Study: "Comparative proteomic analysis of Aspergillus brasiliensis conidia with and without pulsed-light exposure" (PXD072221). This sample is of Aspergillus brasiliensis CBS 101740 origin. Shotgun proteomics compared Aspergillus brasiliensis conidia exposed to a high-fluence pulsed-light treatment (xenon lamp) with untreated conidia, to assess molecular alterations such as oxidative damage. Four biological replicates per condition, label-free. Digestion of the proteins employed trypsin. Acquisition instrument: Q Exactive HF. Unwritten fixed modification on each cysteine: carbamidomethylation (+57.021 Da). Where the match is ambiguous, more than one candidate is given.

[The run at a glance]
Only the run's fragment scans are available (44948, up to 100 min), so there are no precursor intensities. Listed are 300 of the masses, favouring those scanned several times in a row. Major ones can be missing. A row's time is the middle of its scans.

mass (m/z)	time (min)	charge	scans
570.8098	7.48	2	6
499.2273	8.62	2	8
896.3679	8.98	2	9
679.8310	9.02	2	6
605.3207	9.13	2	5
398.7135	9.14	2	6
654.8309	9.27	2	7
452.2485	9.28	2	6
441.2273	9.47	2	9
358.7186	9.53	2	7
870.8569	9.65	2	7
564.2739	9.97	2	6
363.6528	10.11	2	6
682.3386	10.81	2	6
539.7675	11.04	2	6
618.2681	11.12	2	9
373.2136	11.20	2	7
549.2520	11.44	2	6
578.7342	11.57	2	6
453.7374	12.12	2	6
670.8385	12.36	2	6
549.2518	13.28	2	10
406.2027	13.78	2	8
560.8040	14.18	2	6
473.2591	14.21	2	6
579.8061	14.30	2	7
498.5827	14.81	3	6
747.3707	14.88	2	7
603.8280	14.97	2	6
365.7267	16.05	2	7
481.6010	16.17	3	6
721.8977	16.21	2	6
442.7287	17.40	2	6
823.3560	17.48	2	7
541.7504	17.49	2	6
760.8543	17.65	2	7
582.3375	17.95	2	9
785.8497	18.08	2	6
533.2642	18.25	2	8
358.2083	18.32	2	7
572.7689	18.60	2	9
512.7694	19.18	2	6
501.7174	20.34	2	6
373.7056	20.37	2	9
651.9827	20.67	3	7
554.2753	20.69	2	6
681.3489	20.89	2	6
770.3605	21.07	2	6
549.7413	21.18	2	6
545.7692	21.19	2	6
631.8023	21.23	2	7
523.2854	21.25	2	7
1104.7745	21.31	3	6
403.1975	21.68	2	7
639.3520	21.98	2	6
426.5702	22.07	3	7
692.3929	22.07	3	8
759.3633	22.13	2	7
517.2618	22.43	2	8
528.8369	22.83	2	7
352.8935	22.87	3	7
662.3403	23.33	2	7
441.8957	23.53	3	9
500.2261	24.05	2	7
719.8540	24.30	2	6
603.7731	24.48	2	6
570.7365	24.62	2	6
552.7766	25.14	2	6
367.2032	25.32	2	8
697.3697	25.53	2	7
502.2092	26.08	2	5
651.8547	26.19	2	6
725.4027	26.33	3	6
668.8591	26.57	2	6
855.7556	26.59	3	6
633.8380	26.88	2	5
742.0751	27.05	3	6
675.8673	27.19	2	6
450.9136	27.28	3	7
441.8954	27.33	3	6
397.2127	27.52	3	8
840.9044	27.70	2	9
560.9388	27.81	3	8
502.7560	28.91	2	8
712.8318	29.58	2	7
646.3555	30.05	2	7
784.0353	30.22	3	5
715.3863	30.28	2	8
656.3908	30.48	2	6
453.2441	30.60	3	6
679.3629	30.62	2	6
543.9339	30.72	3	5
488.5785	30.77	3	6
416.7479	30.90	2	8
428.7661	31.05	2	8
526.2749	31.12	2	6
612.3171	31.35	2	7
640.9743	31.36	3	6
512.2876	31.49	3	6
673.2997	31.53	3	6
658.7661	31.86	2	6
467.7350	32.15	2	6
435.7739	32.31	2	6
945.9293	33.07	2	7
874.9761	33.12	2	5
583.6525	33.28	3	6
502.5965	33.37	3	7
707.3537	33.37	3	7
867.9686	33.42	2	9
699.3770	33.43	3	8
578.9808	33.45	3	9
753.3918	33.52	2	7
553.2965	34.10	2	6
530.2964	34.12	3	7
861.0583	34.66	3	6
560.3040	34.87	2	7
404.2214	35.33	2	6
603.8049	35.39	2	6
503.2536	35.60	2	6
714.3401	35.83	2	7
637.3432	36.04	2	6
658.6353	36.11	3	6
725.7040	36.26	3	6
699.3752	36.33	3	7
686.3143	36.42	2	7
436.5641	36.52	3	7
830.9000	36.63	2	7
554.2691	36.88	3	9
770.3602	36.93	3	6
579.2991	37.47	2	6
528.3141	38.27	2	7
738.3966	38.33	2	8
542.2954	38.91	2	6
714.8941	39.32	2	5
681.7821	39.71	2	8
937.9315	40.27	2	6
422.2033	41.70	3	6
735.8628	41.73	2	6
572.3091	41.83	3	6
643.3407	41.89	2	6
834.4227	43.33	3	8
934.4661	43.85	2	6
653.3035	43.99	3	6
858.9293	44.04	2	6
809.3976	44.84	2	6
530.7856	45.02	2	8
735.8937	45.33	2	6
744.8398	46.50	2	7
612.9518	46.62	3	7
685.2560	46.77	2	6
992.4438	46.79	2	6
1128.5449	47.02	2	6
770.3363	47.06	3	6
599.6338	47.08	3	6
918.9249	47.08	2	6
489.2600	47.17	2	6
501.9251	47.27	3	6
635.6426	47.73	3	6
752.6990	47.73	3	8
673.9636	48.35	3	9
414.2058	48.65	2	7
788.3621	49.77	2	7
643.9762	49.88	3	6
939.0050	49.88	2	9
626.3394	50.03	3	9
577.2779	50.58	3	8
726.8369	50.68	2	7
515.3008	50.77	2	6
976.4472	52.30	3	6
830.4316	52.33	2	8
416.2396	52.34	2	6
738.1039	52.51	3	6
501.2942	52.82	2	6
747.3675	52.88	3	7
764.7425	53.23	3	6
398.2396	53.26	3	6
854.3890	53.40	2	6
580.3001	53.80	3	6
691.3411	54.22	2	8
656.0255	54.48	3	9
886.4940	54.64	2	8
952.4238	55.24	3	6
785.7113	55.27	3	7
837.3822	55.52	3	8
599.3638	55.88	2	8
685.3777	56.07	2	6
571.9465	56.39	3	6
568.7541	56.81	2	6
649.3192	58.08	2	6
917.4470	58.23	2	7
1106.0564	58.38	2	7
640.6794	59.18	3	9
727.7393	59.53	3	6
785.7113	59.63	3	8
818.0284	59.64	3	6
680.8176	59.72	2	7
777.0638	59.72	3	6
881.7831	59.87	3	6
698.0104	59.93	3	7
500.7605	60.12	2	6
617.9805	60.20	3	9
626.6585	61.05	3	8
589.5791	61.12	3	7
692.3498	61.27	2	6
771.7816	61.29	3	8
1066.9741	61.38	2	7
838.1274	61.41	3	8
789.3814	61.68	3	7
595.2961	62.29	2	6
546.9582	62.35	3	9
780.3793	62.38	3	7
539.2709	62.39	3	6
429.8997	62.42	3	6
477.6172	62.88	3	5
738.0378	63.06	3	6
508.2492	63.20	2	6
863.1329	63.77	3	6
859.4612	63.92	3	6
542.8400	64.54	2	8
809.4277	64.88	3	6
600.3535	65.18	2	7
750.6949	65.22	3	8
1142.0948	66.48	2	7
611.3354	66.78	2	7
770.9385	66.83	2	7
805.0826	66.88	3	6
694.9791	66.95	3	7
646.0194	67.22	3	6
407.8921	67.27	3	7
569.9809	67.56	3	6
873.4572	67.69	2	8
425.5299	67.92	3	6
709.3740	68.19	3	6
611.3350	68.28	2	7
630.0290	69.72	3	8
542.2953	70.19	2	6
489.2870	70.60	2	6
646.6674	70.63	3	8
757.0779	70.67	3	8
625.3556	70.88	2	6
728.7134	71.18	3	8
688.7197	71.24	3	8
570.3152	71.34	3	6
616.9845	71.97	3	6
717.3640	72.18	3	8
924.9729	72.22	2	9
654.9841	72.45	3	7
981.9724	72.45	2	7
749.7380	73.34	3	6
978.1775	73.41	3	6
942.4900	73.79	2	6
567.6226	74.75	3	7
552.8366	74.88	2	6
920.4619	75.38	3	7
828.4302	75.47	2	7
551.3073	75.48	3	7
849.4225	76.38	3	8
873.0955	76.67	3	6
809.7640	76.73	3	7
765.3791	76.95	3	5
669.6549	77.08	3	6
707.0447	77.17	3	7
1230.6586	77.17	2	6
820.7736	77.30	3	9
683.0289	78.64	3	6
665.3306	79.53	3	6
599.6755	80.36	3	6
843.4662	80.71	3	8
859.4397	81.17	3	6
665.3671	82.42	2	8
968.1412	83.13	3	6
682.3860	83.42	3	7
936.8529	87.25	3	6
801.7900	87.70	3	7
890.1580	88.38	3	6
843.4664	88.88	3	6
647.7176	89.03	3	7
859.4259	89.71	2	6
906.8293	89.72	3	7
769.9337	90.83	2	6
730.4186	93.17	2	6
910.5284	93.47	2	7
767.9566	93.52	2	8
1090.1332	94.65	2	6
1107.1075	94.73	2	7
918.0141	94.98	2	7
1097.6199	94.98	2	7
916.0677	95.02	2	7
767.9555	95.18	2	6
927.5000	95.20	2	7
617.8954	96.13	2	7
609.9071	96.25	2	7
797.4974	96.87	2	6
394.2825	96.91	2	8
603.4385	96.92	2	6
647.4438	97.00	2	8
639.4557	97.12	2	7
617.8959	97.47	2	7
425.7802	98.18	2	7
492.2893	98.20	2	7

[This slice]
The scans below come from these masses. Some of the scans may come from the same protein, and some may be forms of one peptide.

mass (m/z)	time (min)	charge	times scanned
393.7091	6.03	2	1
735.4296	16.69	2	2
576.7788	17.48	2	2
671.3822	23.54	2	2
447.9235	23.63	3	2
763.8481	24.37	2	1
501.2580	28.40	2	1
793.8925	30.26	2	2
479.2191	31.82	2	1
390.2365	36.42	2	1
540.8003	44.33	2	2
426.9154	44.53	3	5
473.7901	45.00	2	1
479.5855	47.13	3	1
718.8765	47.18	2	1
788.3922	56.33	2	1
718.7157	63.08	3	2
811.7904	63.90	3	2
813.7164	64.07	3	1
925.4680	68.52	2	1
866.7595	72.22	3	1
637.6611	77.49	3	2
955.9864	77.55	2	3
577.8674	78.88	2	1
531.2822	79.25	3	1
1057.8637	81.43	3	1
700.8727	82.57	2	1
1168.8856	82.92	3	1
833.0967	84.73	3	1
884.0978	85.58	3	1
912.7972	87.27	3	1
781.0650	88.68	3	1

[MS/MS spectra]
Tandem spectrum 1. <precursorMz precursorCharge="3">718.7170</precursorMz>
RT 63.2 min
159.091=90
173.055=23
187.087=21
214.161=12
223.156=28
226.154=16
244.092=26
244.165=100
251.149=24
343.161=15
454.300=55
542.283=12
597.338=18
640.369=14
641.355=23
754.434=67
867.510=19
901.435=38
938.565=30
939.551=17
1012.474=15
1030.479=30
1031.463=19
ID: VKANEVILAWEM(ox)NGEPLPK
Conf.: 99%
Protein: Oxidoreductase molybdopterin-binding domain-containing protein (ASPBRDRAFT_173972, A0A1L9UNY7)
Fragment annotation:
159.091=90 [imm. W]
173.055=23 [none]
187.087=21 [none]
214.161=12 [none]
223.156=28 [none]
226.154=16 [y2-H2O]
244.092=26 [int NE]
244.165=100 [y2]
251.149=24 [none]
343.161=15 [int NEV]
454.300=55 [y4]
542.283=12 [b5]
597.338=18 [none]
640.369=14 [y6]
641.355=23 [b6]
754.434=67 [b7]
867.510=19 [b8]
901.435=38 [y8]
938.565=30 [b9]
939.551=17 [none]
1012.474=15 [y9-H2O]
1030.479=30 [y9]
1031.463=19 [none]

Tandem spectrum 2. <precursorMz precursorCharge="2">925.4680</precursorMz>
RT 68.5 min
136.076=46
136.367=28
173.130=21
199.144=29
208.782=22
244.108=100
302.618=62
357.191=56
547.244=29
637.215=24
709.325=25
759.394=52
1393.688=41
ID: GWIVPAYTMAPNSNSLK at M+1
Conf.: 90%
Protein: Glutamate decarboxylase (ASPBRDRAFT_121266, A0A1L9UNV4)
Fragment annotation:
136.076=46 [imm. Y]
136.367=28 [none]
173.130=21 [none]
199.144=29 [none]
208.782=22 [none]
244.108=100 [b2]
302.618=62 [none]
357.191=56 [b3]
547.244=29 [none]
637.215=24 [none]
709.325=25 [none]
759.394=52 [y7]
1393.688=41 [y13]

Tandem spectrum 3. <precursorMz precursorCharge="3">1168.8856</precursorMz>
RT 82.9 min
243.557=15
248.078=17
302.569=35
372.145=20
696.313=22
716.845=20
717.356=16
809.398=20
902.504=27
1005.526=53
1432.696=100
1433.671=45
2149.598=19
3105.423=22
ID: ILTSQTFSPCPDYM(ox)FGPIPDTNPVLTGEDFK at M+1
Conf.: 55%
Protein: Oxidoreductase molybdopterin-binding domain-containing protein (ASPBRDRAFT_173972, A0A1L9UNY7), if the peptide is right
Fragment annotation:
243.557=15 [none]
248.078=17 [none]
302.569=35 [none]
372.145=20 [none]
696.313=22 [y6]
716.845=20 [y13 2+]
717.356=16 [none]
809.398=20 [y7]
902.504=27 [none]
1005.526=53 [y9]
1432.696=100 [y13]
1433.671=45 [none]
2149.598=19 [none]
3105.423=22 [none]

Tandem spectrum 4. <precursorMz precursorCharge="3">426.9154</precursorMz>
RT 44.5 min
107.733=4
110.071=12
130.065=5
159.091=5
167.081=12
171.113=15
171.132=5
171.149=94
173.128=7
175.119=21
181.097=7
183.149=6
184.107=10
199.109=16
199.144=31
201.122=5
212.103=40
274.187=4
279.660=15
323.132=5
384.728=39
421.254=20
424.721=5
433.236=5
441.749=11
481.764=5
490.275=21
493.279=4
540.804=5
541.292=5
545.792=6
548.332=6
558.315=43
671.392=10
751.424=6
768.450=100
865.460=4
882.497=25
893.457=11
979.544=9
ID: VVTPNPLHFVR
Conf.: 99%
Protein: Oxidoreductase molybdopterin-binding domain-containing protein (ASPBRDRAFT_173972, A0A1L9UNY7)
Fragment annotation:
107.733=4 [none]
110.071=12 [imm. H]
130.065=5 [none]
159.091=5 [none]
167.081=12 [none]
171.113=15 [int TP-CO]
171.132=5 [none]
171.149=94 [a2]
173.128=7 [int VT-CO]
175.119=21 [y1]
181.097=7 [int TP-H2O]
183.149=6 [none]
184.107=10 [int PN-CO]
199.109=16 [int TP]
199.144=31 [b2]
201.122=5 [int VT]
212.103=40 [int PN]
274.187=4 [y2]
279.660=15 [y4 2+]
323.132=5 [none]
384.728=39 [y6 2+]
421.254=20 [y3]
424.721=5 [none]
433.236=5 [y7-NH3 2+]
441.749=11 [y7 2+]
481.764=5 [y8-NH3 2+]
490.275=21 [y8 2+]
493.279=4 [b5-H2O]
540.804=5 [y9 2+]
541.292=5 [y4-NH3]
545.792=6 [none]
548.332=6 [none]
558.315=43 [y4]
671.392=10 [y5]
751.424=6 [y6-NH3]
768.450=100 [y6]
865.460=4 [y7-NH3]
882.497=25 [y7]
893.457=11 [none]
979.544=9 [y8]

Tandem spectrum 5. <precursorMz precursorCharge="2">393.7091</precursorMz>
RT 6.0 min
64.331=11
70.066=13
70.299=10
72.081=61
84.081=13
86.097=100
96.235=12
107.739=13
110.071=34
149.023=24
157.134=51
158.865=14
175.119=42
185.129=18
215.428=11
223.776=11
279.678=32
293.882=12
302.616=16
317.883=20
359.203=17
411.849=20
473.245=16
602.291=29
ID: AIENPSR
Conf.: 95%
Protein: Oxidoreductase molybdopterin-binding domain-containing protein (ASPBRDRAFT_173972, A0A1L9UNY7)
Fragment annotation:
64.331=11 [none]
70.066=13 [imm. P]
70.299=10 [none]
72.081=61 [none]
84.081=13 [none]
86.097=100 [imm. L/I]
96.235=12 [none]
107.739=13 [none]
110.071=34 [none]
149.023=24 [none]
157.134=51 [a2]
158.865=14 [none]
175.119=42 [y1]
185.129=18 [b2]
215.428=11 [none]
223.776=11 [none]
279.678=32 [none]
293.882=12 [none]
302.616=16 [none]
317.883=20 [none]
359.203=17 [y3]
411.849=20 [none]
473.245=16 [y4]
602.291=29 [y5]

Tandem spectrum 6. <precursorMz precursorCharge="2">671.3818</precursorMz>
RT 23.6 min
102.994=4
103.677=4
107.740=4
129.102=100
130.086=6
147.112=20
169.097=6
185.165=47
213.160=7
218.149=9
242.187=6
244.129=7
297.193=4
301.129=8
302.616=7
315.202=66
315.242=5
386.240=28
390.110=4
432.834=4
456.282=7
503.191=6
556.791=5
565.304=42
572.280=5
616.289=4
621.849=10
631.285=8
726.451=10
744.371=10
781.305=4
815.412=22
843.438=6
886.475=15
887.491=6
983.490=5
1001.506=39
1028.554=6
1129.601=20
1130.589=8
ID: VIKDCGGLIAPAK
Conf.: 99%
Protein: Oxidoreductase molybdopterin-binding domain-containing protein (ASPBRDRAFT_173972, A0A1L9UNY7)
Fragment annotation:
102.994=4 [none]
103.677=4 [none]
107.740=4 [none]
129.102=100 [y1-H2O]
130.086=6 [y1-NH3]
147.112=20 [y1]
169.097=6 [int AP]
185.165=47 [a2]
213.160=7 [b2]
218.149=9 [y2]
242.187=6 [int IK]
244.129=7 [int KD]
297.193=4 [y3-H2O]
301.129=8 [none]
302.616=7 [none]
315.202=66 [y3]
315.242=5 [none]
386.240=28 [y4]
390.110=4 [int DCGG]
432.834=4 [none]
456.282=7 [b4]
503.191=6 [none]
556.791=5 [y11-NH3 2+]
565.304=42 [y11 2+]
572.280=5 [none]
616.289=4 [none]
621.849=10 [y12 2+]
631.285=8 [none]
726.451=10 [y8]
744.371=10 [none]
781.305=4 [none]
815.412=22 [none]
843.438=6 [b8]
886.475=15 [y9]
887.491=6 [none]
983.490=5 [y10-H2O]
1001.506=39 [y10]
1028.554=6 [none]
1129.601=20 [y11]
1130.589=8 [none]

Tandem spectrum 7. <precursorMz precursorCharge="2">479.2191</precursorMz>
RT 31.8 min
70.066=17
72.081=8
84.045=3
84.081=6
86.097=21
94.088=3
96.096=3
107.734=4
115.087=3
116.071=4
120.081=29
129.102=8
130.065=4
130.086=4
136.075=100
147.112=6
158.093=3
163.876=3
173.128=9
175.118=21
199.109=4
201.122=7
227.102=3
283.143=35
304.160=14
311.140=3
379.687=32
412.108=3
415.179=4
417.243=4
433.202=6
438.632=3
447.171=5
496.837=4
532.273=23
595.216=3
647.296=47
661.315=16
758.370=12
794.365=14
ID: YFDVEER
Conf.: 99%
Protein: Glutamate decarboxylase (ASPBRDRAFT_121266, A0A1L9UNV4)
Fragment annotation:
70.066=17 [none]
72.081=8 [imm. V]
84.045=3 [imm. E-H2O]
84.081=6 [none]
86.097=21 [none]
94.088=3 [none]
96.096=3 [none]
107.734=4 [none]
115.087=3 [none]
116.071=4 [none]
120.081=29 [imm. F]
129.102=8 [none]
130.065=4 [none]
130.086=4 [none]
136.075=100 [imm. Y]
147.112=6 [none]
158.093=3 [y1-NH3]
163.876=3 [none]
173.128=9 [none]
175.118=21 [y1]
199.109=4 [none]
201.122=7 [none]
227.102=3 [none]
283.143=35 [a2]
304.160=14 [y2]
311.140=3 [b2]
379.687=32 [none]
412.108=3 [none]
415.179=4 [none]
417.243=4 [none]
433.202=6 [y3]
438.632=3 [none]
447.171=5 [none]
496.837=4 [none]
532.273=23 [y4]
595.216=3 [none]
647.296=47 [y5]
661.315=16 [none]
758.370=12 [none]
794.365=14 [y6]

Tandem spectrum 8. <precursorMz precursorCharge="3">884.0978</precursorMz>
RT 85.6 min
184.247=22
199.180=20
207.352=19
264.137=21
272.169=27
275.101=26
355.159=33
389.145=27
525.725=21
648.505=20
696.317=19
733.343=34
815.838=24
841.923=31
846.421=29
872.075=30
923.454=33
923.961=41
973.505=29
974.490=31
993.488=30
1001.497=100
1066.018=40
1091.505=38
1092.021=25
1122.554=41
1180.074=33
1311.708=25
ID: QYN(deam)LEGVYGTLAELFEVNDRYR
Conf.: 75%
Other candidates: Q(deam)YNLEGVYGTLAELFEVNDRYR 15%
Protein: Structural maintenance of chromosomes protein (ASPBRDRAFT_51932, A0A1L9UXG0)
Fragment annotation, taking the likeliest candidate:
184.247=22 [none]
199.180=20 [none]
207.352=19 [none]
264.137=21 [none]
272.169=27 [none]
275.101=26 [b2-NH3]
355.159=33 [none]
389.145=27 [b3-H2O]
525.725=21 [none]
648.505=20 [none]
696.317=19 [none]
733.343=34 [none]
815.838=24 [none]
841.923=31 [y14 2+]
846.421=29 [none]
872.075=30 [none]
923.454=33 [y15 2+]
923.961=41 [y15 2+ isotope]
973.505=29 [none]
974.490=31 [none]
993.488=30 [none]
1001.497=100 [y17 2+]
1066.018=40 [y18 2+]
1091.505=38 [none]
1092.021=25 [none]
1122.554=41 [y19 2+]
1180.074=33 [y20 2+]
1311.708=25 [none]

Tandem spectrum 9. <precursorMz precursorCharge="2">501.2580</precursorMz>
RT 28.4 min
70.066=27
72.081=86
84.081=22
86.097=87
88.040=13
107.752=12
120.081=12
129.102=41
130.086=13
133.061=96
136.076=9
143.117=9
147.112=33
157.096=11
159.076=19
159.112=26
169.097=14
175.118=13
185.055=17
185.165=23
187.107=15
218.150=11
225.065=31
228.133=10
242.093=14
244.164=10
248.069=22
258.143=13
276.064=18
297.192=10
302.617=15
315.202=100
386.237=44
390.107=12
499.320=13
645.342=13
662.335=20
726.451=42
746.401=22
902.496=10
Compared with scan 6, this peptide measures about 340.25 Da lighter. The peaks in common include that scan's y1, y2, y3, y4 and y8.
ID: DCGGLIAPAK
Conf.: 99%
Protein: Oxidoreductase molybdopterin-binding domain-containing protein (ASPBRDRAFT_173972, A0A1L9UNY7)
Fragment annotation:
70.066=27 [imm. P]
72.081=86 [none]
84.081=22 [imm. K-NH3]
86.097=87 [imm. L/I]
88.040=13 [a1]
107.752=12 [none]
120.081=12 [none]
129.102=41 [y1-H2O]
130.086=13 [y1-NH3]
133.061=96 [none]
136.076=9 [none]
143.117=9 [none]
147.112=33 [y1]
157.096=11 [none]
159.076=19 [none]
159.112=26 [none]
169.097=14 [int AP]
175.118=13 [none]
185.055=17 [none]
185.165=23 [none]
187.107=15 [none]
218.150=11 [y2]
225.065=31 [none]
228.133=10 [int GGL]
242.093=14 [none]
244.164=10 [none]
248.069=22 [a2]
258.143=13 [none]
276.064=18 [b2]
297.192=10 [y3-H2O]
302.617=15 [none]
315.202=100 [y3]
386.237=44 [y4]
390.107=12 [b4]
499.320=13 [y5]
645.342=13 [none]
662.335=20 [none]
726.451=42 [y8]
746.401=22 [none]
902.496=10 [none]

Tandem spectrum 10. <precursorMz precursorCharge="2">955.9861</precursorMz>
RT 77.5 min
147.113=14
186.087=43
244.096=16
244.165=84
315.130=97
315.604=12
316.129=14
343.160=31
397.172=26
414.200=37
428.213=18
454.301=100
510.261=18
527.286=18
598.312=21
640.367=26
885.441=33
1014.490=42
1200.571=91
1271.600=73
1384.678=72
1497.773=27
ID: ANEVILAWEMNGEPLPK
Conf.: 99%
Protein: Oxidoreductase molybdopterin-binding domain-containing protein (ASPBRDRAFT_173972, A0A1L9UNY7)
Fragment annotation:
147.113=14 [y1]
186.087=43 [b2]
244.096=16 [none]
244.165=84 [y2]
315.130=97 [b3]
315.604=12 [none]
316.129=14 [int WE]
343.160=31 [int NEV]
397.172=26 [b4-NH3]
414.200=37 [b4]
428.213=18 [none]
454.301=100 [y4]
510.261=18 [b5-NH3]
527.286=18 [b5]
598.312=21 [none]
640.367=26 [b6]
885.441=33 [y8]
1014.490=42 [y9]
1200.571=91 [y10]
1271.600=73 [b11]
1384.678=72 [y12]
1497.773=27 [y13]

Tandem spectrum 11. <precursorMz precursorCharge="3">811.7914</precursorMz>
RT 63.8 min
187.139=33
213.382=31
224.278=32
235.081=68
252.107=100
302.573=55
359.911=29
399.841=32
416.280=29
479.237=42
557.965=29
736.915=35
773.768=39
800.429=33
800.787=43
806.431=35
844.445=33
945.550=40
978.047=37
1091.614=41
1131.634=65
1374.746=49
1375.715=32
ID: NHGGIPLIEKDKWSLTLDGLVK
Conf.: 90%
Protein: Oxidoreductase molybdopterin-binding domain-containing protein (ASPBRDRAFT_173972, A0A1L9UNY7)
Fragment annotation:
187.139=33 [none]
213.382=31 [none]
224.278=32 [none]
235.081=68 [b2-NH3]
252.107=100 [b2]
302.573=55 [none]
359.911=29 [none]
399.841=32 [none]
416.280=29 [y4]
479.237=42 [b5]
557.965=29 [none]
736.915=35 [none]
773.768=39 [y21 3+]
800.429=33 [none]
800.787=43 [none]
806.431=35 [none]
844.445=33 [none]
945.550=40 [y9]
978.047=37 [y17 2+]
1091.614=41 [y20 2+]
1131.634=65 [y10]
1374.746=49 [y12]
1375.715=32 [none]

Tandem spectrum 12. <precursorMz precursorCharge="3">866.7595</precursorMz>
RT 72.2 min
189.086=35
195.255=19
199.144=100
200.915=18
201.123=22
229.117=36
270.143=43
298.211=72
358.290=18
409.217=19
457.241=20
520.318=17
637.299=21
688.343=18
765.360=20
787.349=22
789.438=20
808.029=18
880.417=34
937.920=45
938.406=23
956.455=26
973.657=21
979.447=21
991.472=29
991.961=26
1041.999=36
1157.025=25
ID: TSVEVTAGQSLFHYVVDTDETATK
Conf.: 90%
Protein: Structural maintenance of chromosomes protein (ASPBRDRAFT_51932, A0A1L9UXG0)
Fragment annotation:
189.086=35 [b2]
195.255=19 [none]
199.144=100 [none]
200.915=18 [none]
201.123=22 [none]
229.117=36 [none]
270.143=43 [b3-H2O]
298.211=72 [none]
358.290=18 [none]
409.217=19 [none]
457.241=20 [none]
520.318=17 [none]
637.299=21 [none]
688.343=18 [b7]
765.360=20 [y7]
787.349=22 [none]
789.438=20 [none]
808.029=18 [none]
880.417=34 [none]
937.920=45 [none]
938.406=23 [none]
956.455=26 [none]
973.657=21 [none]
979.447=21 [y9]
991.472=29 [y18 2+]
991.961=26 [none]
1041.999=36 [y19 2+]
1157.025=25 [none]

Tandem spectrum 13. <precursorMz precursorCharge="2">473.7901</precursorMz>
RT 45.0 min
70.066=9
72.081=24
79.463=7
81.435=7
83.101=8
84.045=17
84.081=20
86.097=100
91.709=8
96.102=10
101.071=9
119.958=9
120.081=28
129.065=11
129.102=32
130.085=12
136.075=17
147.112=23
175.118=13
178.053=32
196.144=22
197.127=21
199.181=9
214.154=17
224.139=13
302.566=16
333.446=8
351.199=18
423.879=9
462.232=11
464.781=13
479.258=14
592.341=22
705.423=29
ID: QIIIQGFK
Conf.: 99%
Protein: Structural maintenance of chromosomes protein (ASPBRDRAFT_51932, A0A1L9UXG0)
Fragment annotation:
70.066=9 [none]
72.081=24 [none]
79.463=7 [none]
81.435=7 [none]
83.101=8 [none]
84.045=17 [imm. Q-NH3]
84.081=20 [imm. K-NH3]
86.097=100 [imm. L/I]
91.709=8 [none]
96.102=10 [none]
101.071=9 [a1]
119.958=9 [none]
120.081=28 [imm. F]
129.065=11 [none]
129.102=32 [y1-H2O]
130.085=12 [y1-NH3]
136.075=17 [none]
147.112=23 [y1]
175.118=13 [none]
178.053=32 [none]
196.144=22 [none]
197.127=21 [none]
199.181=9 [none]
214.154=17 [a2]
224.139=13 [b2-H2O]
302.566=16 [none]
333.446=8 [none]
351.199=18 [y3]
423.879=9 [none]
462.232=11 [y4-NH3]
464.781=13 [precursor-H2O 2+]
479.258=14 [y4]
592.341=22 [y5]
705.423=29 [y6]

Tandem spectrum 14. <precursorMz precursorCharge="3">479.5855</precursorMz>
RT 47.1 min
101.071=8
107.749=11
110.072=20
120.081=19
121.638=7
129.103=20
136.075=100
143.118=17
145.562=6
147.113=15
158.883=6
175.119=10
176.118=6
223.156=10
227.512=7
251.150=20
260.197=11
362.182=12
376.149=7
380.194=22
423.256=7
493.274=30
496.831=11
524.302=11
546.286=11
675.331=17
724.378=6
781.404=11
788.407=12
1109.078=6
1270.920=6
ID: HLELYGAETYIK
Conf.: 99%
Protein: Oxidoreductase molybdopterin-binding domain-containing protein (ASPBRDRAFT_173972, A0A1L9UNY7)
Fragment annotation:
101.071=8 [none]
107.749=11 [none]
110.072=20 [imm. H]
120.081=19 [none]
121.638=7 [none]
129.103=20 [y1-H2O]
136.075=100 [imm. Y]
143.118=17 [none]
145.562=6 [none]
147.113=15 [y1]
158.883=6 [none]
175.119=10 [none]
176.118=6 [none]
223.156=10 [a2]
227.512=7 [none]
251.150=20 [b2]
260.197=11 [y2]
362.182=12 [b3-H2O]
376.149=7 [none]
380.194=22 [b3]
423.256=7 [y3]
493.274=30 [b4]
496.831=11 [none]
524.302=11 [y4]
546.286=11 [none]
675.331=17 [none]
724.378=6 [y6]
781.404=11 [y7]
788.407=12 [none]
1109.078=6 [none]
1270.920=6 [none]

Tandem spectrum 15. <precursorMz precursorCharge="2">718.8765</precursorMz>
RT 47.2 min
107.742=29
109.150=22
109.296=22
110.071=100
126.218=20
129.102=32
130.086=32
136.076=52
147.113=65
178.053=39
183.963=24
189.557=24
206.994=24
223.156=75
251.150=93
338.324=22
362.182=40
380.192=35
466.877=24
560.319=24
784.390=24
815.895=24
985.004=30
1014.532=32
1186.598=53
The same neutral mass as scan 14, at another charge and at about the same time. The peaks in common include scan 14's b2, b3 and y1.
ID: HLELYGAETYIK
Conf.: 90%
Protein: Oxidoreductase molybdopterin-binding domain-containing protein (ASPBRDRAFT_173972, A0A1L9UNY7)
Fragment annotation:
107.742=29 [none]
109.150=22 [none]
109.296=22 [none]
110.071=100 [imm. H]
126.218=20 [none]
129.102=32 [y1-H2O]
130.086=32 [y1-NH3]
136.076=52 [imm. Y]
147.113=65 [y1]
178.053=39 [none]
183.963=24 [none]
189.557=24 [none]
206.994=24 [none]
223.156=75 [a2]
251.150=93 [b2]
338.324=22 [none]
362.182=40 [b3-H2O]
380.192=35 [b3]
466.877=24 [none]
560.319=24 [none]
784.390=24 [b7]
815.895=24 [none]
985.004=30 [none]
1014.532=32 [none]
1186.598=53 [y10]

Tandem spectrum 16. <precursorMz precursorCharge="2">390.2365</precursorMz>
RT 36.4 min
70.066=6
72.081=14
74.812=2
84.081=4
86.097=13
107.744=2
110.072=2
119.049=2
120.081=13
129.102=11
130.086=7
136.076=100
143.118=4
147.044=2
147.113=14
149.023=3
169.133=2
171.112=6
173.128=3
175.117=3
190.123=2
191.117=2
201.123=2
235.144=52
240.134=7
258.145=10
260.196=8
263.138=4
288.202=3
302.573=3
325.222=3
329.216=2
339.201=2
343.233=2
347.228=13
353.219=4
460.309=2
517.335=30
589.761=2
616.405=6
ID: YVGISLK
Conf.: 99%
Protein: Oxidoreductase molybdopterin-binding domain-containing protein (ASPBRDRAFT_173972, A0A1L9UNY7)
Fragment annotation:
70.066=6 [none]
72.081=14 [imm. V]
74.812=2 [none]
84.081=4 [imm. K-NH3]
86.097=13 [imm. L/I]
107.744=2 [none]
110.072=2 [none]
119.049=2 [none]
120.081=13 [none]
129.102=11 [y1-H2O]
130.086=7 [y1-NH3]
136.076=100 [imm. Y]
143.118=4 [int GI-CO]
147.044=2 [none]
147.113=14 [y1]
149.023=3 [none]
169.133=2 [none]
171.112=6 [int GI]
173.128=3 [int IS-CO]
175.117=3 [none]
190.123=2 [none]
191.117=2 [none]
201.123=2 [int IS]
235.144=52 [a2]
240.134=7 [int GIS-H2O]
258.145=10 [int GIS]
260.196=8 [y2]
263.138=4 [b2]
288.202=3 [none]
302.573=3 [none]
325.222=3 [none]
329.216=2 [y3-H2O]
339.201=2 [none]
343.233=2 [none]
347.228=13 [y3]
353.219=4 [none]
460.309=2 [y4]
517.335=30 [y5]
589.761=2 [none]
616.405=6 [y6]

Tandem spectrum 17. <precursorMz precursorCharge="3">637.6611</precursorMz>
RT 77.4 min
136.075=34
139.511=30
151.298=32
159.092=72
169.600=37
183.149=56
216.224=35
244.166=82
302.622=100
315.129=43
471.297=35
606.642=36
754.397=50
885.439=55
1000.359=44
The same neutral mass as scan 10, at another charge and at about the same time. Recurring here: that scan's b3, y2 and y8.
ID: ANEVILAWEMNGEPLPK
Conf.: 90%
Protein: Oxidoreductase molybdopterin-binding domain-containing protein (ASPBRDRAFT_173972, A0A1L9UNY7)
Fragment annotation:
136.075=34 [none]
139.511=30 [none]
151.298=32 [none]
159.092=72 [imm. W]
169.600=37 [none]
183.149=56 [none]
216.224=35 [none]
244.166=82 [y2]
302.622=100 [none]
315.129=43 [b3]
471.297=35 [none]
606.642=36 [none]
754.397=50 [y7]
885.439=55 [y8]
1000.359=44 [none]

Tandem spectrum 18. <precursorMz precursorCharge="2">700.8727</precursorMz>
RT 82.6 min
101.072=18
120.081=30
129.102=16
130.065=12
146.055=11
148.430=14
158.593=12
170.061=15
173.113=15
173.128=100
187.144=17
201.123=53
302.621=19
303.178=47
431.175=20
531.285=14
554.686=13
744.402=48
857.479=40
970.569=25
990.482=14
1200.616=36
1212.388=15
ID: SIDDLINVLDQR
Conf.: 99%
Protein: Structural maintenance of chromosomes protein (ASPBRDRAFT_51932, A0A1L9UXG0)
Fragment annotation:
101.072=18 [imm. Q]
120.081=30 [none]
129.102=16 [none]
130.065=12 [none]
146.055=11 [none]
148.430=14 [none]
158.593=12 [none]
170.061=15 [none]
173.113=15 [none]
173.128=100 [a2]
187.144=17 [none]
201.123=53 [b2]
302.621=19 [none]
303.178=47 [y2]
431.175=20 [b4]
531.285=14 [y4]
554.686=13 [none]
744.402=48 [y6]
857.479=40 [y7]
970.569=25 [y8]
990.482=14 [none]
1200.616=36 [y10]
1212.388=15 [none]

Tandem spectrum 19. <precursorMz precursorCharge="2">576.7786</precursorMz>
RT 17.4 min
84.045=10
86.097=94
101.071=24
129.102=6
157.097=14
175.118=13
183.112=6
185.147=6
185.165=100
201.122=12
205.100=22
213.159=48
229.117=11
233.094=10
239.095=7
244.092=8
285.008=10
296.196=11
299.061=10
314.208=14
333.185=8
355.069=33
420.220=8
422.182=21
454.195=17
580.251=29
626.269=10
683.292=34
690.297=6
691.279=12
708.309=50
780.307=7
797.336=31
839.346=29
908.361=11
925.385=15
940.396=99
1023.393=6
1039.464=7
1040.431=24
ID: LVTMQCSGTR
Conf.: 99%
Protein: Oxidoreductase molybdopterin-binding domain-containing protein (ASPBRDRAFT_173972, A0A1L9UNY7)
Fragment annotation:
84.045=10 [imm. Q-NH3]
86.097=94 [imm. L/I]
101.071=24 [imm. Q]
129.102=6 [none]
157.097=14 [none]
175.118=13 [y1]
183.112=6 [int VT-H2O]
185.147=6 [none]
185.165=100 [a2]
201.122=12 [int VT]
205.100=22 [int TM-CO]
213.159=48 [b2]
229.117=11 [none]
233.094=10 [int TM]
239.095=7 [none]
244.092=8 [none]
285.008=10 [none]
296.196=11 [b3-H2O]
299.061=10 [none]
314.208=14 [b3]
333.185=8 [y3]
355.069=33 [none]
420.220=8 [y4]
422.182=21 [none]
454.195=17 [none]
580.251=29 [y5]
626.269=10 [none]
683.292=34 [none]
690.297=6 [y6-H2O]
691.279=12 [y6-NH3]
708.309=50 [y6]
780.307=7 [none]
797.336=31 [none]
839.346=29 [y7]
908.361=11 [none]
925.385=15 [none]
940.396=99 [y8]
1023.393=6 [none]
1039.464=7 [y9]
1040.431=24 [none]

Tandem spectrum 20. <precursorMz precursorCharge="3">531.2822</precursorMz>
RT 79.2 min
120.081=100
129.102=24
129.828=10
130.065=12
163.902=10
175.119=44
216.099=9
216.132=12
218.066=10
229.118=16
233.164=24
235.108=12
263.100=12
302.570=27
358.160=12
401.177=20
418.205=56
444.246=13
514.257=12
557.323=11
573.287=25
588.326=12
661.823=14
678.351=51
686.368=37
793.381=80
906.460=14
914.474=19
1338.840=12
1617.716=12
ID: SKIDELLDFINER
Conf.: 99%
Protein: Structural maintenance of chromosomes protein (ASPBRDRAFT_51932, A0A1L9UXG0)
Fragment annotation:
120.081=100 [imm. F]
129.102=24 [none]
129.828=10 [none]
130.065=12 [none]
163.902=10 [none]
175.119=44 [y1]
216.099=9 [none]
216.132=12 [b2]
218.066=10 [none]
229.118=16 [int ID]
233.164=24 [none]
235.108=12 [int DF-CO]
263.100=12 [int DF]
302.570=27 [none]
358.160=12 [int IDE]
401.177=20 [y3-NH3]
418.205=56 [y3]
444.246=13 [b4]
514.257=12 [y4-NH3]
557.323=11 [none]
573.287=25 [b5]
588.326=12 [none]
661.823=14 [none]
678.351=51 [y5]
686.368=37 [b6]
793.381=80 [y6]
906.460=14 [y7]
914.474=19 [b8]
1338.840=12 [none]
1617.716=12 [none]

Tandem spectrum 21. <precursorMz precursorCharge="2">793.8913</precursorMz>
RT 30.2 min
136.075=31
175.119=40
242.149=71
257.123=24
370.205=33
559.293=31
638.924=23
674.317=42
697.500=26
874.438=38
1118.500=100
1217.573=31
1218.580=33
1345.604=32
ID: LQQVDESIDQANAR
Conf.: 99%
Protein: Structural maintenance of chromosomes protein (ASPBRDRAFT_51932, A0A1L9UXG0)
Fragment annotation:
136.075=31 [none]
175.119=40 [y1]
242.149=71 [b2]
257.123=24 [int QQ]
370.205=33 [b3]
559.293=31 [y5]
638.924=23 [none]
674.317=42 [y6]
697.500=26 [none]
874.438=38 [y8]
1118.500=100 [y10]
1217.573=31 [y11]
1218.580=33 [y11 isotope]
1345.604=32 [none]

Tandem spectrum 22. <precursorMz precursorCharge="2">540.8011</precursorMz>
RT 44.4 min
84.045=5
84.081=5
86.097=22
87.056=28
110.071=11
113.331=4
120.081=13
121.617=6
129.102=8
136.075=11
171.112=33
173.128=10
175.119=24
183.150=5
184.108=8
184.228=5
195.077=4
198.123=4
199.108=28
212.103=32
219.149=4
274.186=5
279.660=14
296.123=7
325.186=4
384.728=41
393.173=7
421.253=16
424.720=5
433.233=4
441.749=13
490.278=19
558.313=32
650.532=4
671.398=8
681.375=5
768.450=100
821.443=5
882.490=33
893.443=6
Against scan 4, this peptide measures about 198.14 Da lighter. The peaks in common include scan 4's y4, y4 2+, y5, y6, y6 2+, y7, y7 2+ and y8 2+.
ID: TPNPLHFVR
Conf.: 99%
Protein: Oxidoreductase molybdopterin-binding domain-containing protein (ASPBRDRAFT_173972, A0A1L9UNY7)
Fragment annotation:
84.045=5 [none]
84.081=5 [none]
86.097=22 [imm. L/I]
87.056=28 [imm. N]
110.071=11 [imm. H]
113.331=4 [none]
120.081=13 [imm. F]
121.617=6 [none]
129.102=8 [none]
136.075=11 [none]
171.112=33 [a2]
173.128=10 [none]
175.119=24 [y1]
183.150=5 [none]
184.108=8 [int PN-CO]
184.228=5 [none]
195.077=4 [none]
198.123=4 [none]
199.108=28 [b2]
212.103=32 [int PN]
219.149=4 [none]
274.186=5 [y2]
279.660=14 [y4 2+]
296.123=7 [b3-NH3]
325.186=4 [int NPL]
384.728=41 [y6 2+]
393.173=7 [b4-NH3]
421.253=16 [y3]
424.720=5 [none]
433.233=4 [y7-NH3 2+]
441.749=13 [y7 2+]
490.278=19 [y8 2+]
558.313=32 [y4]
650.532=4 [none]
671.398=8 [y5]
681.375=5 [none]
768.450=100 [y6]
821.443=5 [none]
882.490=33 [y7]
893.443=6 [none]

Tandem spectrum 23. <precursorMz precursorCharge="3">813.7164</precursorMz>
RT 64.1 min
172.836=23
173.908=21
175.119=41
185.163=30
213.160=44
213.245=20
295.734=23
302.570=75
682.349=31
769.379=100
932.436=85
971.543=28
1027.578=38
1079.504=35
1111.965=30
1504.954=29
ID: VDSIKLDSAEDDAFYSSVYGTR at M+1
Conf.: 60%
Protein: Glutamate decarboxylase (ASPBRDRAFT_121266, A0A1L9UNV4), if the peptide is right
Fragment annotation:
172.836=23 [none]
173.908=21 [none]
175.119=41 [y1]
185.163=30 [none]
213.160=44 [none]
213.245=20 [none]
295.734=23 [none]
302.570=75 [none]
682.349=31 [y6]
769.379=100 [y7]
932.436=85 [y8]
971.543=28 [none]
1027.578=38 [none]
1079.504=35 [y9]
1111.965=30 [none]
1504.954=29 [none]

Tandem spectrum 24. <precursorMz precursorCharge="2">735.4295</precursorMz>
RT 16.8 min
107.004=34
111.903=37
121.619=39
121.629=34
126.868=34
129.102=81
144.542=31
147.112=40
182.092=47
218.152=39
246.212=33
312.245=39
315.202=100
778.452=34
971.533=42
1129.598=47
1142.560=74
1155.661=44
Compared with scan 6, the neutral mass is about 128.10 Da heavier. Recurring here: scan 6's y1, y2, y3 and y11. Moved by the same mass: that scan's b8 to 971.53 (b9 here).
ID: KVIKDCGGLIAPAK
Conf.: 90%
Protein: Oxidoreductase molybdopterin-binding domain-containing protein (ASPBRDRAFT_173972, A0A1L9UNY7)
Fragment annotation:
107.004=34 [none]
111.903=37 [none]
121.619=39 [none]
121.629=34 [none]
126.868=34 [none]
129.102=81 [y1-H2O]
144.542=31 [none]
147.112=40 [y1]
182.092=47 [none]
218.152=39 [y2]
246.212=33 [none]
312.245=39 [none]
315.202=100 [y3]
778.452=34 [none]
971.533=42 [b9]
1129.598=47 [y11]
1142.560=74 [none]
1155.661=44 [b11]

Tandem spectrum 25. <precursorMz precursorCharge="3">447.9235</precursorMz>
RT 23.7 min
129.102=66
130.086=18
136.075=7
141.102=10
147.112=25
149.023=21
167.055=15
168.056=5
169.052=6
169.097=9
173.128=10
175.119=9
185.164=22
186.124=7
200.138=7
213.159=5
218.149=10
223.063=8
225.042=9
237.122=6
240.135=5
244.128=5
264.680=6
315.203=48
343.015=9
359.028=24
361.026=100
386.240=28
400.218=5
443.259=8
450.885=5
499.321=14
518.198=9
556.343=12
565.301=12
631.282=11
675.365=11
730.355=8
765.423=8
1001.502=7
The same neutral mass as scan 6, in a different charge state and at about the same time. Shared peaks include scan 6's b2, y1, y2, y3, y4, y10 and y11 2+.
ID: VIKDCGGLIAPAK
Conf.: 99%
Protein: Oxidoreductase molybdopterin-binding domain-containing protein (ASPBRDRAFT_173972, A0A1L9UNY7)
Fragment annotation:
129.102=66 [y1-H2O]
130.086=18 [y1-NH3]
136.075=7 [none]
141.102=10 [none]
147.112=25 [y1]
149.023=21 [none]
167.055=15 [none]
168.056=5 [none]
169.052=6 [none]
169.097=9 [none]
173.128=10 [none]
175.119=9 [none]
185.164=22 [a2]
186.124=7 [none]
200.138=7 [y2-H2O]
213.159=5 [b2]
218.149=10 [y2]
223.063=8 [none]
225.042=9 [none]
237.122=6 [none]
240.135=5 [int APA]
244.128=5 [none]
264.680=6 [none]
315.203=48 [y3]
343.015=9 [none]
359.028=24 [none]
361.026=100 [none]
386.240=28 [y4]
400.218=5 [none]
443.259=8 [none]
450.885=5 [none]
499.321=14 [y5]
518.198=9 [none]
556.343=12 [none]
565.301=12 [y11 2+]
631.282=11 [none]
675.365=11 [none]
730.355=8 [b7]
765.423=8 [none]
1001.502=7 [y10]

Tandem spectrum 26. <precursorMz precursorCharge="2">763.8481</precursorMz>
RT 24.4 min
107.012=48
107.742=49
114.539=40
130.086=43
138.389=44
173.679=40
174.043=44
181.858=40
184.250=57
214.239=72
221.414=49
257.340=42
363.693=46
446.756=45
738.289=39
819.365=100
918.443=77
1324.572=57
ID: TTSGDFVTNEYHR
Conf.: 90%
Protein: Glucose-methanol-choline oxidoreductase N-terminal domain-containing protein (ASPBRDRAFT_42411, A0A1L9UM00)
Fragment annotation:
107.012=48 [none]
107.742=49 [none]
114.539=40 [none]
130.086=43 [none]
138.389=44 [none]
173.679=40 [none]
174.043=44 [none]
181.858=40 [none]
184.250=57 [none]
214.239=72 [none]
221.414=49 [none]
257.340=42 [none]
363.693=46 [none]
446.756=45 [none]
738.289=39 [none]
819.365=100 [y6]
918.443=77 [y7]
1324.572=57 [y11]

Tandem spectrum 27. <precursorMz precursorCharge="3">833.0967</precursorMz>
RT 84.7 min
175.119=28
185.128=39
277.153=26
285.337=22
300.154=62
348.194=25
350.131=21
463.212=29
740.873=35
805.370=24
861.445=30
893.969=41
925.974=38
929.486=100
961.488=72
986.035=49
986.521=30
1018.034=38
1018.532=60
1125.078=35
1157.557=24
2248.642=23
ID: IADYLAEQLEQLGFVIM(ox)SERR
Conf.: 90%
Protein: Glutamate decarboxylase (ASPBRDRAFT_121266, A0A1L9UNV4)
Fragment annotation:
175.119=28 [y1]
185.128=39 [b2]
277.153=26 [int YL]
285.337=22 [none]
300.154=62 [b3]
348.194=25 [int YLA]
350.131=21 [int ADY]
463.212=29 [b4]
740.873=35 [y12 2+]
805.370=24 [none]
861.445=30 [y14 2+]
893.969=41 [y15-CH4SO 2+]
925.974=38 [y15 2+]
929.486=100 [y16-CH4SO 2+]
961.488=72 [y16 2+]
986.035=49 [y17-CH4SO 2+]
986.521=30 [none]
1018.034=38 [y17 2+]
1018.532=60 [y17 2+ isotope]
1125.078=35 [none]
1157.557=24 [none]
2248.642=23 [none]

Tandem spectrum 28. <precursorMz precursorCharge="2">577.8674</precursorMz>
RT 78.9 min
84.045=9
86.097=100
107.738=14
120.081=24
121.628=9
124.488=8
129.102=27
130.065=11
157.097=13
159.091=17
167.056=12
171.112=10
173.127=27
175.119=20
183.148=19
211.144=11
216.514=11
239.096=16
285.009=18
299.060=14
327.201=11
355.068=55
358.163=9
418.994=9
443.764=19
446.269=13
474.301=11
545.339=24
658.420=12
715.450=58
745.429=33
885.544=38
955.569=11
ID: GVLGLGLALVSR
Conf.: 99%
Protein: Phytochrome (ASPBRDRAFT_24753, A0A1L9UZA7)
Fragment annotation:
84.045=9 [none]
86.097=100 [imm. L/I]
107.738=14 [none]
120.081=24 [none]
121.628=9 [none]
124.488=8 [none]
129.102=27 [a2]
130.065=11 [none]
157.097=13 [b2]
159.091=17 [none]
167.056=12 [none]
171.112=10 [int LG]
173.127=27 [none]
175.119=20 [y1]
183.148=19 [none]
211.144=11 [none]
216.514=11 [none]
239.096=16 [none]
285.009=18 [none]
299.060=14 [none]
327.201=11 [b4]
355.068=55 [none]
358.163=9 [none]
418.994=9 [none]
443.764=19 [none]
446.269=13 [none]
474.301=11 [y4]
545.339=24 [y5]
658.420=12 [y6]
715.450=58 [y7]
745.429=33 [none]
885.544=38 [y9]
955.569=11 [none]

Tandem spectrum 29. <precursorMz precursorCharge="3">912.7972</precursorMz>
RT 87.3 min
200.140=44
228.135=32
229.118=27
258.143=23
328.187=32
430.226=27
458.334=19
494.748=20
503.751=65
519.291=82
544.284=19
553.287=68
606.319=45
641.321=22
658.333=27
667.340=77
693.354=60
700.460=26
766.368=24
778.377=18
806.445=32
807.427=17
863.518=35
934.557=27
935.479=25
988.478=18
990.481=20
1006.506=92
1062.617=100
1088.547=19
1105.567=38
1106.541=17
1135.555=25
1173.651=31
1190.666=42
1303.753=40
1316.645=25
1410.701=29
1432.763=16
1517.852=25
ID: NIEGNLAAVTDQVGAFEAELSSPFQK at M+1
Conf.: 90%
Protein: Structural maintenance of chromosomes protein (ASPBRDRAFT_51932, A0A1L9UXG0)
Fragment annotation:
200.140=44 [a2]
228.135=32 [b2]
229.118=27 [none]
258.143=23 [y2-NH3]
328.187=32 [none]
430.226=27 [none]
458.334=19 [none]
494.748=20 [none]
503.751=65 [none]
519.291=82 [y4]
544.284=19 [none]
553.287=68 [none]
606.319=45 [y5]
641.321=22 [b6]
658.333=27 [none]
667.340=77 [none]
693.354=60 [y6]
700.460=26 [none]
766.368=24 [b8-NH3]
778.377=18 [none]
806.445=32 [y7]
807.427=17 [none]
863.518=35 [none]
934.557=27 [none]
935.479=25 [y8]
988.478=18 [none]
990.481=20 [none]
1006.506=92 [y9]
1062.617=100 [none]
1088.547=19 [none]
1105.567=38 [none]
1106.541=17 [none]
1135.555=25 [y10]
1173.651=31 [none]
1190.666=42 [none]
1303.753=40 [none]
1316.645=25 [none]
1410.701=29 [y13]
1432.763=16 [none]
1517.852=25 [none]

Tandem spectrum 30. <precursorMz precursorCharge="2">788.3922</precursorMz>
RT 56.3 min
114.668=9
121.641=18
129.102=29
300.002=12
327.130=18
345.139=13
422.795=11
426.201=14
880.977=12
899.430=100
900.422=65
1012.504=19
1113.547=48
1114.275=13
ID: SSTSVTIPETYFSR at M+1
Conf.: 60%
Protein: Peptidase S9 prolyl oligopeptidase catalytic domain-containing protein (ASPBRDRAFT_44153, A0A1L9UI18), if the peptide is right
Fragment annotation:
114.668=9 [none]
121.641=18 [none]
129.102=29 [none]
300.002=12 [none]
327.130=18 [none]
345.139=13 [b4-H2O]
422.795=11 [none]
426.201=14 [none]
880.977=12 [none]
899.430=100 [y7]
900.422=65 [none]
1012.504=19 [y8]
1113.547=48 [y9]
1114.275=13 [none]

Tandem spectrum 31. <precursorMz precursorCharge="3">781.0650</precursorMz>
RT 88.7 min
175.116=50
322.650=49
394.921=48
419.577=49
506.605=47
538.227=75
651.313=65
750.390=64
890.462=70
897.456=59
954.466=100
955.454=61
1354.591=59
ID: IADYLAEQLEQLGFVIM(ox)SER
Conf.: 90%
Protein: Glutamate decarboxylase (ASPBRDRAFT_121266, A0A1L9UNV4)
Fragment annotation:
175.116=50 [y1]
322.650=49 [none]
394.921=48 [none]
419.577=49 [none]
506.605=47 [none]
538.227=75 [y4]
651.313=65 [y5]
750.390=64 [y6]
890.462=70 [none]
897.456=59 [y7]
954.466=100 [y8]
955.454=61 [none]
1354.591=59 [none]

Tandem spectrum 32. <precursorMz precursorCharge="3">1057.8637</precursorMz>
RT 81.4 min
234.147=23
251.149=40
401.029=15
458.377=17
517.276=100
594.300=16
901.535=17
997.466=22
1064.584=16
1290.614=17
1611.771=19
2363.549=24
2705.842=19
ID: HLELYGAETYIKDLEAM(ox)NYVVSVPWSK
Conf.: 60%
Protein: Oxidoreductase molybdopterin-binding domain-containing protein (ASPBRDRAFT_173972, A0A1L9UNY7), if the peptide is right
Fragment annotation:
234.147=23 [y2]
251.149=40 [b2]
401.029=15 [none]
458.377=17 [none]
517.276=100 [y4]
594.300=16 [none]
901.535=17 [none]
997.466=22 [b17 2+]
1064.584=16 [y9]
1290.614=17 [b11]
1611.771=19 [none]
2363.549=24 [none]
2705.842=19 [none]

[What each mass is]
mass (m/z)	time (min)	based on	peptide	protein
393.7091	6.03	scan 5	AIENPSR	Oxidoreductase molybdopterin-binding domain-containing protein (A0A1L9UNY7)
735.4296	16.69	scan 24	KVIKDCGGLIAPAK	Oxidoreductase molybdopterin-binding domain-containing protein (A0A1L9UNY7)
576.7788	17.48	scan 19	LVTMQCSGTR	Oxidoreductase molybdopterin-binding domain-containing protein (A0A1L9UNY7)
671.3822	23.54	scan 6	VIKDCGGLIAPAK	Oxidoreductase molybdopterin-binding domain-containing protein (A0A1L9UNY7)
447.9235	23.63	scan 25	VIKDCGGLIAPAK	Oxidoreductase molybdopterin-binding domain-containing protein (A0A1L9UNY7)
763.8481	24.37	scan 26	TTSGDFVTNEYHR	Glucose-methanol-choline oxidoreductase N-terminal domain-containing protein (A0A1L9UM00)
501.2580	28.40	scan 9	DCGGLIAPAK	Oxidoreductase molybdopterin-binding domain-containing protein (A0A1L9UNY7)
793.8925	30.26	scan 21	LQQVDESIDQANAR	Structural maintenance of chromosomes protein (A0A1L9UXG0)
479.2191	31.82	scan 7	YFDVEER	Glutamate decarboxylase (A0A1L9UNV4)
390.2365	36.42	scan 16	YVGISLK	Oxidoreductase molybdopterin-binding domain-containing protein (A0A1L9UNY7)
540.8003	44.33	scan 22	TPNPLHFVR	Oxidoreductase molybdopterin-binding domain-containing protein (A0A1L9UNY7)
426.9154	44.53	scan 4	VVTPNPLHFVR	Oxidoreductase molybdopterin-binding domain-containing protein (A0A1L9UNY7)
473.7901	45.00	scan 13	QIIIQGFK	Structural maintenance of chromosomes protein (A0A1L9UXG0)
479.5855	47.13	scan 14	HLELYGAETYIK	Oxidoreductase molybdopterin-binding domain-containing protein (A0A1L9UNY7)
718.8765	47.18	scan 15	HLELYGAETYIK	Oxidoreductase molybdopterin-binding domain-containing protein (A0A1L9UNY7)
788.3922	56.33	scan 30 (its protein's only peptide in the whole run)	SSTSVTIPETYFSR at M+1 (uncertain)	Peptidase S9 prolyl oligopeptidase catalytic domain-containing protein (A0A1L9UI18), if the peptide is right (rests on one peptide)
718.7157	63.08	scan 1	VKANEVILAWEM(ox)NGEPLPK	Oxidoreductase molybdopterin-binding domain-containing protein (A0A1L9UNY7)
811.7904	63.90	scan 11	NHGGIPLIEKDKWSLTLDGLVK	Oxidoreductase molybdopterin-binding domain-containing protein (A0A1L9UNY7)
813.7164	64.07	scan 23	VDSIKLDSAEDDAFYSSVYGTR at M+1 (uncertain)	Glutamate decarboxylase (A0A1L9UNV4), if the peptide is right
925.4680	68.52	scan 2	GWIVPAYTMAPNSNSLK at M+1	Glutamate decarboxylase (A0A1L9UNV4)
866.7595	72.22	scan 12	TSVEVTAGQSLFHYVVDTDETATK	Structural maintenance of chromosomes protein (A0A1L9UXG0)
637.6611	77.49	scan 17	ANEVILAWEMNGEPLPK	Oxidoreductase molybdopterin-binding domain-containing protein (A0A1L9UNY7)
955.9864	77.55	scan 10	ANEVILAWEMNGEPLPK	Oxidoreductase molybdopterin-binding domain-containing protein (A0A1L9UNY7)
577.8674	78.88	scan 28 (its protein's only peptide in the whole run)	GVLGLGLALVSR	Phytochrome (A0A1L9UZA7) (rests on one peptide)
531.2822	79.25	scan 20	SKIDELLDFINER	Structural maintenance of chromosomes protein (A0A1L9UXG0)
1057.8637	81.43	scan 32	HLELYGAETYIKDLEAM(ox)NYVVSVPWSK (uncertain)	Oxidoreductase molybdopterin-binding domain-containing protein (A0A1L9UNY7), if the peptide is right
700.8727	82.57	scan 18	SIDDLINVLDQR	Structural maintenance of chromosomes protein (A0A1L9UXG0)
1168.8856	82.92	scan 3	ILTSQTFSPCPDYM(ox)FGPIPDTNPVLTGEDFK at M+1 (uncertain)	Oxidoreductase molybdopterin-binding domain-containing protein (A0A1L9UNY7), if the peptide is right
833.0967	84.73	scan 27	IADYLAEQLEQLGFVIM(ox)SERR	Glutamate decarboxylase (A0A1L9UNV4)
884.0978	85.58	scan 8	QYN(deam)LEGVYGTLAELFEVNDRYR (uncertain)	Structural maintenance of chromosomes protein (A0A1L9UXG0)
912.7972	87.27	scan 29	NIEGNLAAVTDQVGAFEAELSSPFQK at M+1	Structural maintenance of chromosomes protein (A0A1L9UXG0)
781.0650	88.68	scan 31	IADYLAEQLEQLGFVIM(ox)SER	Glutamate decarboxylase (A0A1L9UNV4)

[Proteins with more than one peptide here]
- Scans 1, 4, 5, 6, 9, 10, 11, 14, 15, 16, 17, 19, 22, 24 and 25: 12 peptides of Oxidoreductase molybdopterin-binding domain-containing protein (ASPBRDRAFT_173972, A0A1L9UNY7). These scans cover residues 179-211, 233-242, 272-304, 320-338 and 365-371 of its 573 residues. Scans 3 and 32 may belong here too.
- Scans 2, 7, 27 and 31: 4 peptides of Glutamate decarboxylase (ASPBRDRAFT_121266, A0A1L9UNV4). These scans cover residues 194-200, 367-387 and 420-436 of its 515 residues. Scan 23 may belong here too.
- Scans 8, 12, 13, 18, 20, 21 and 29: 7 peptides of Structural maintenance of chromosomes protein (ASPBRDRAFT_51932, A0A1L9UXG0). These scans cover residues 5-12, 187-199, 518-563, 752-777, 870-883 and 1003-1014 of its 1199 residues.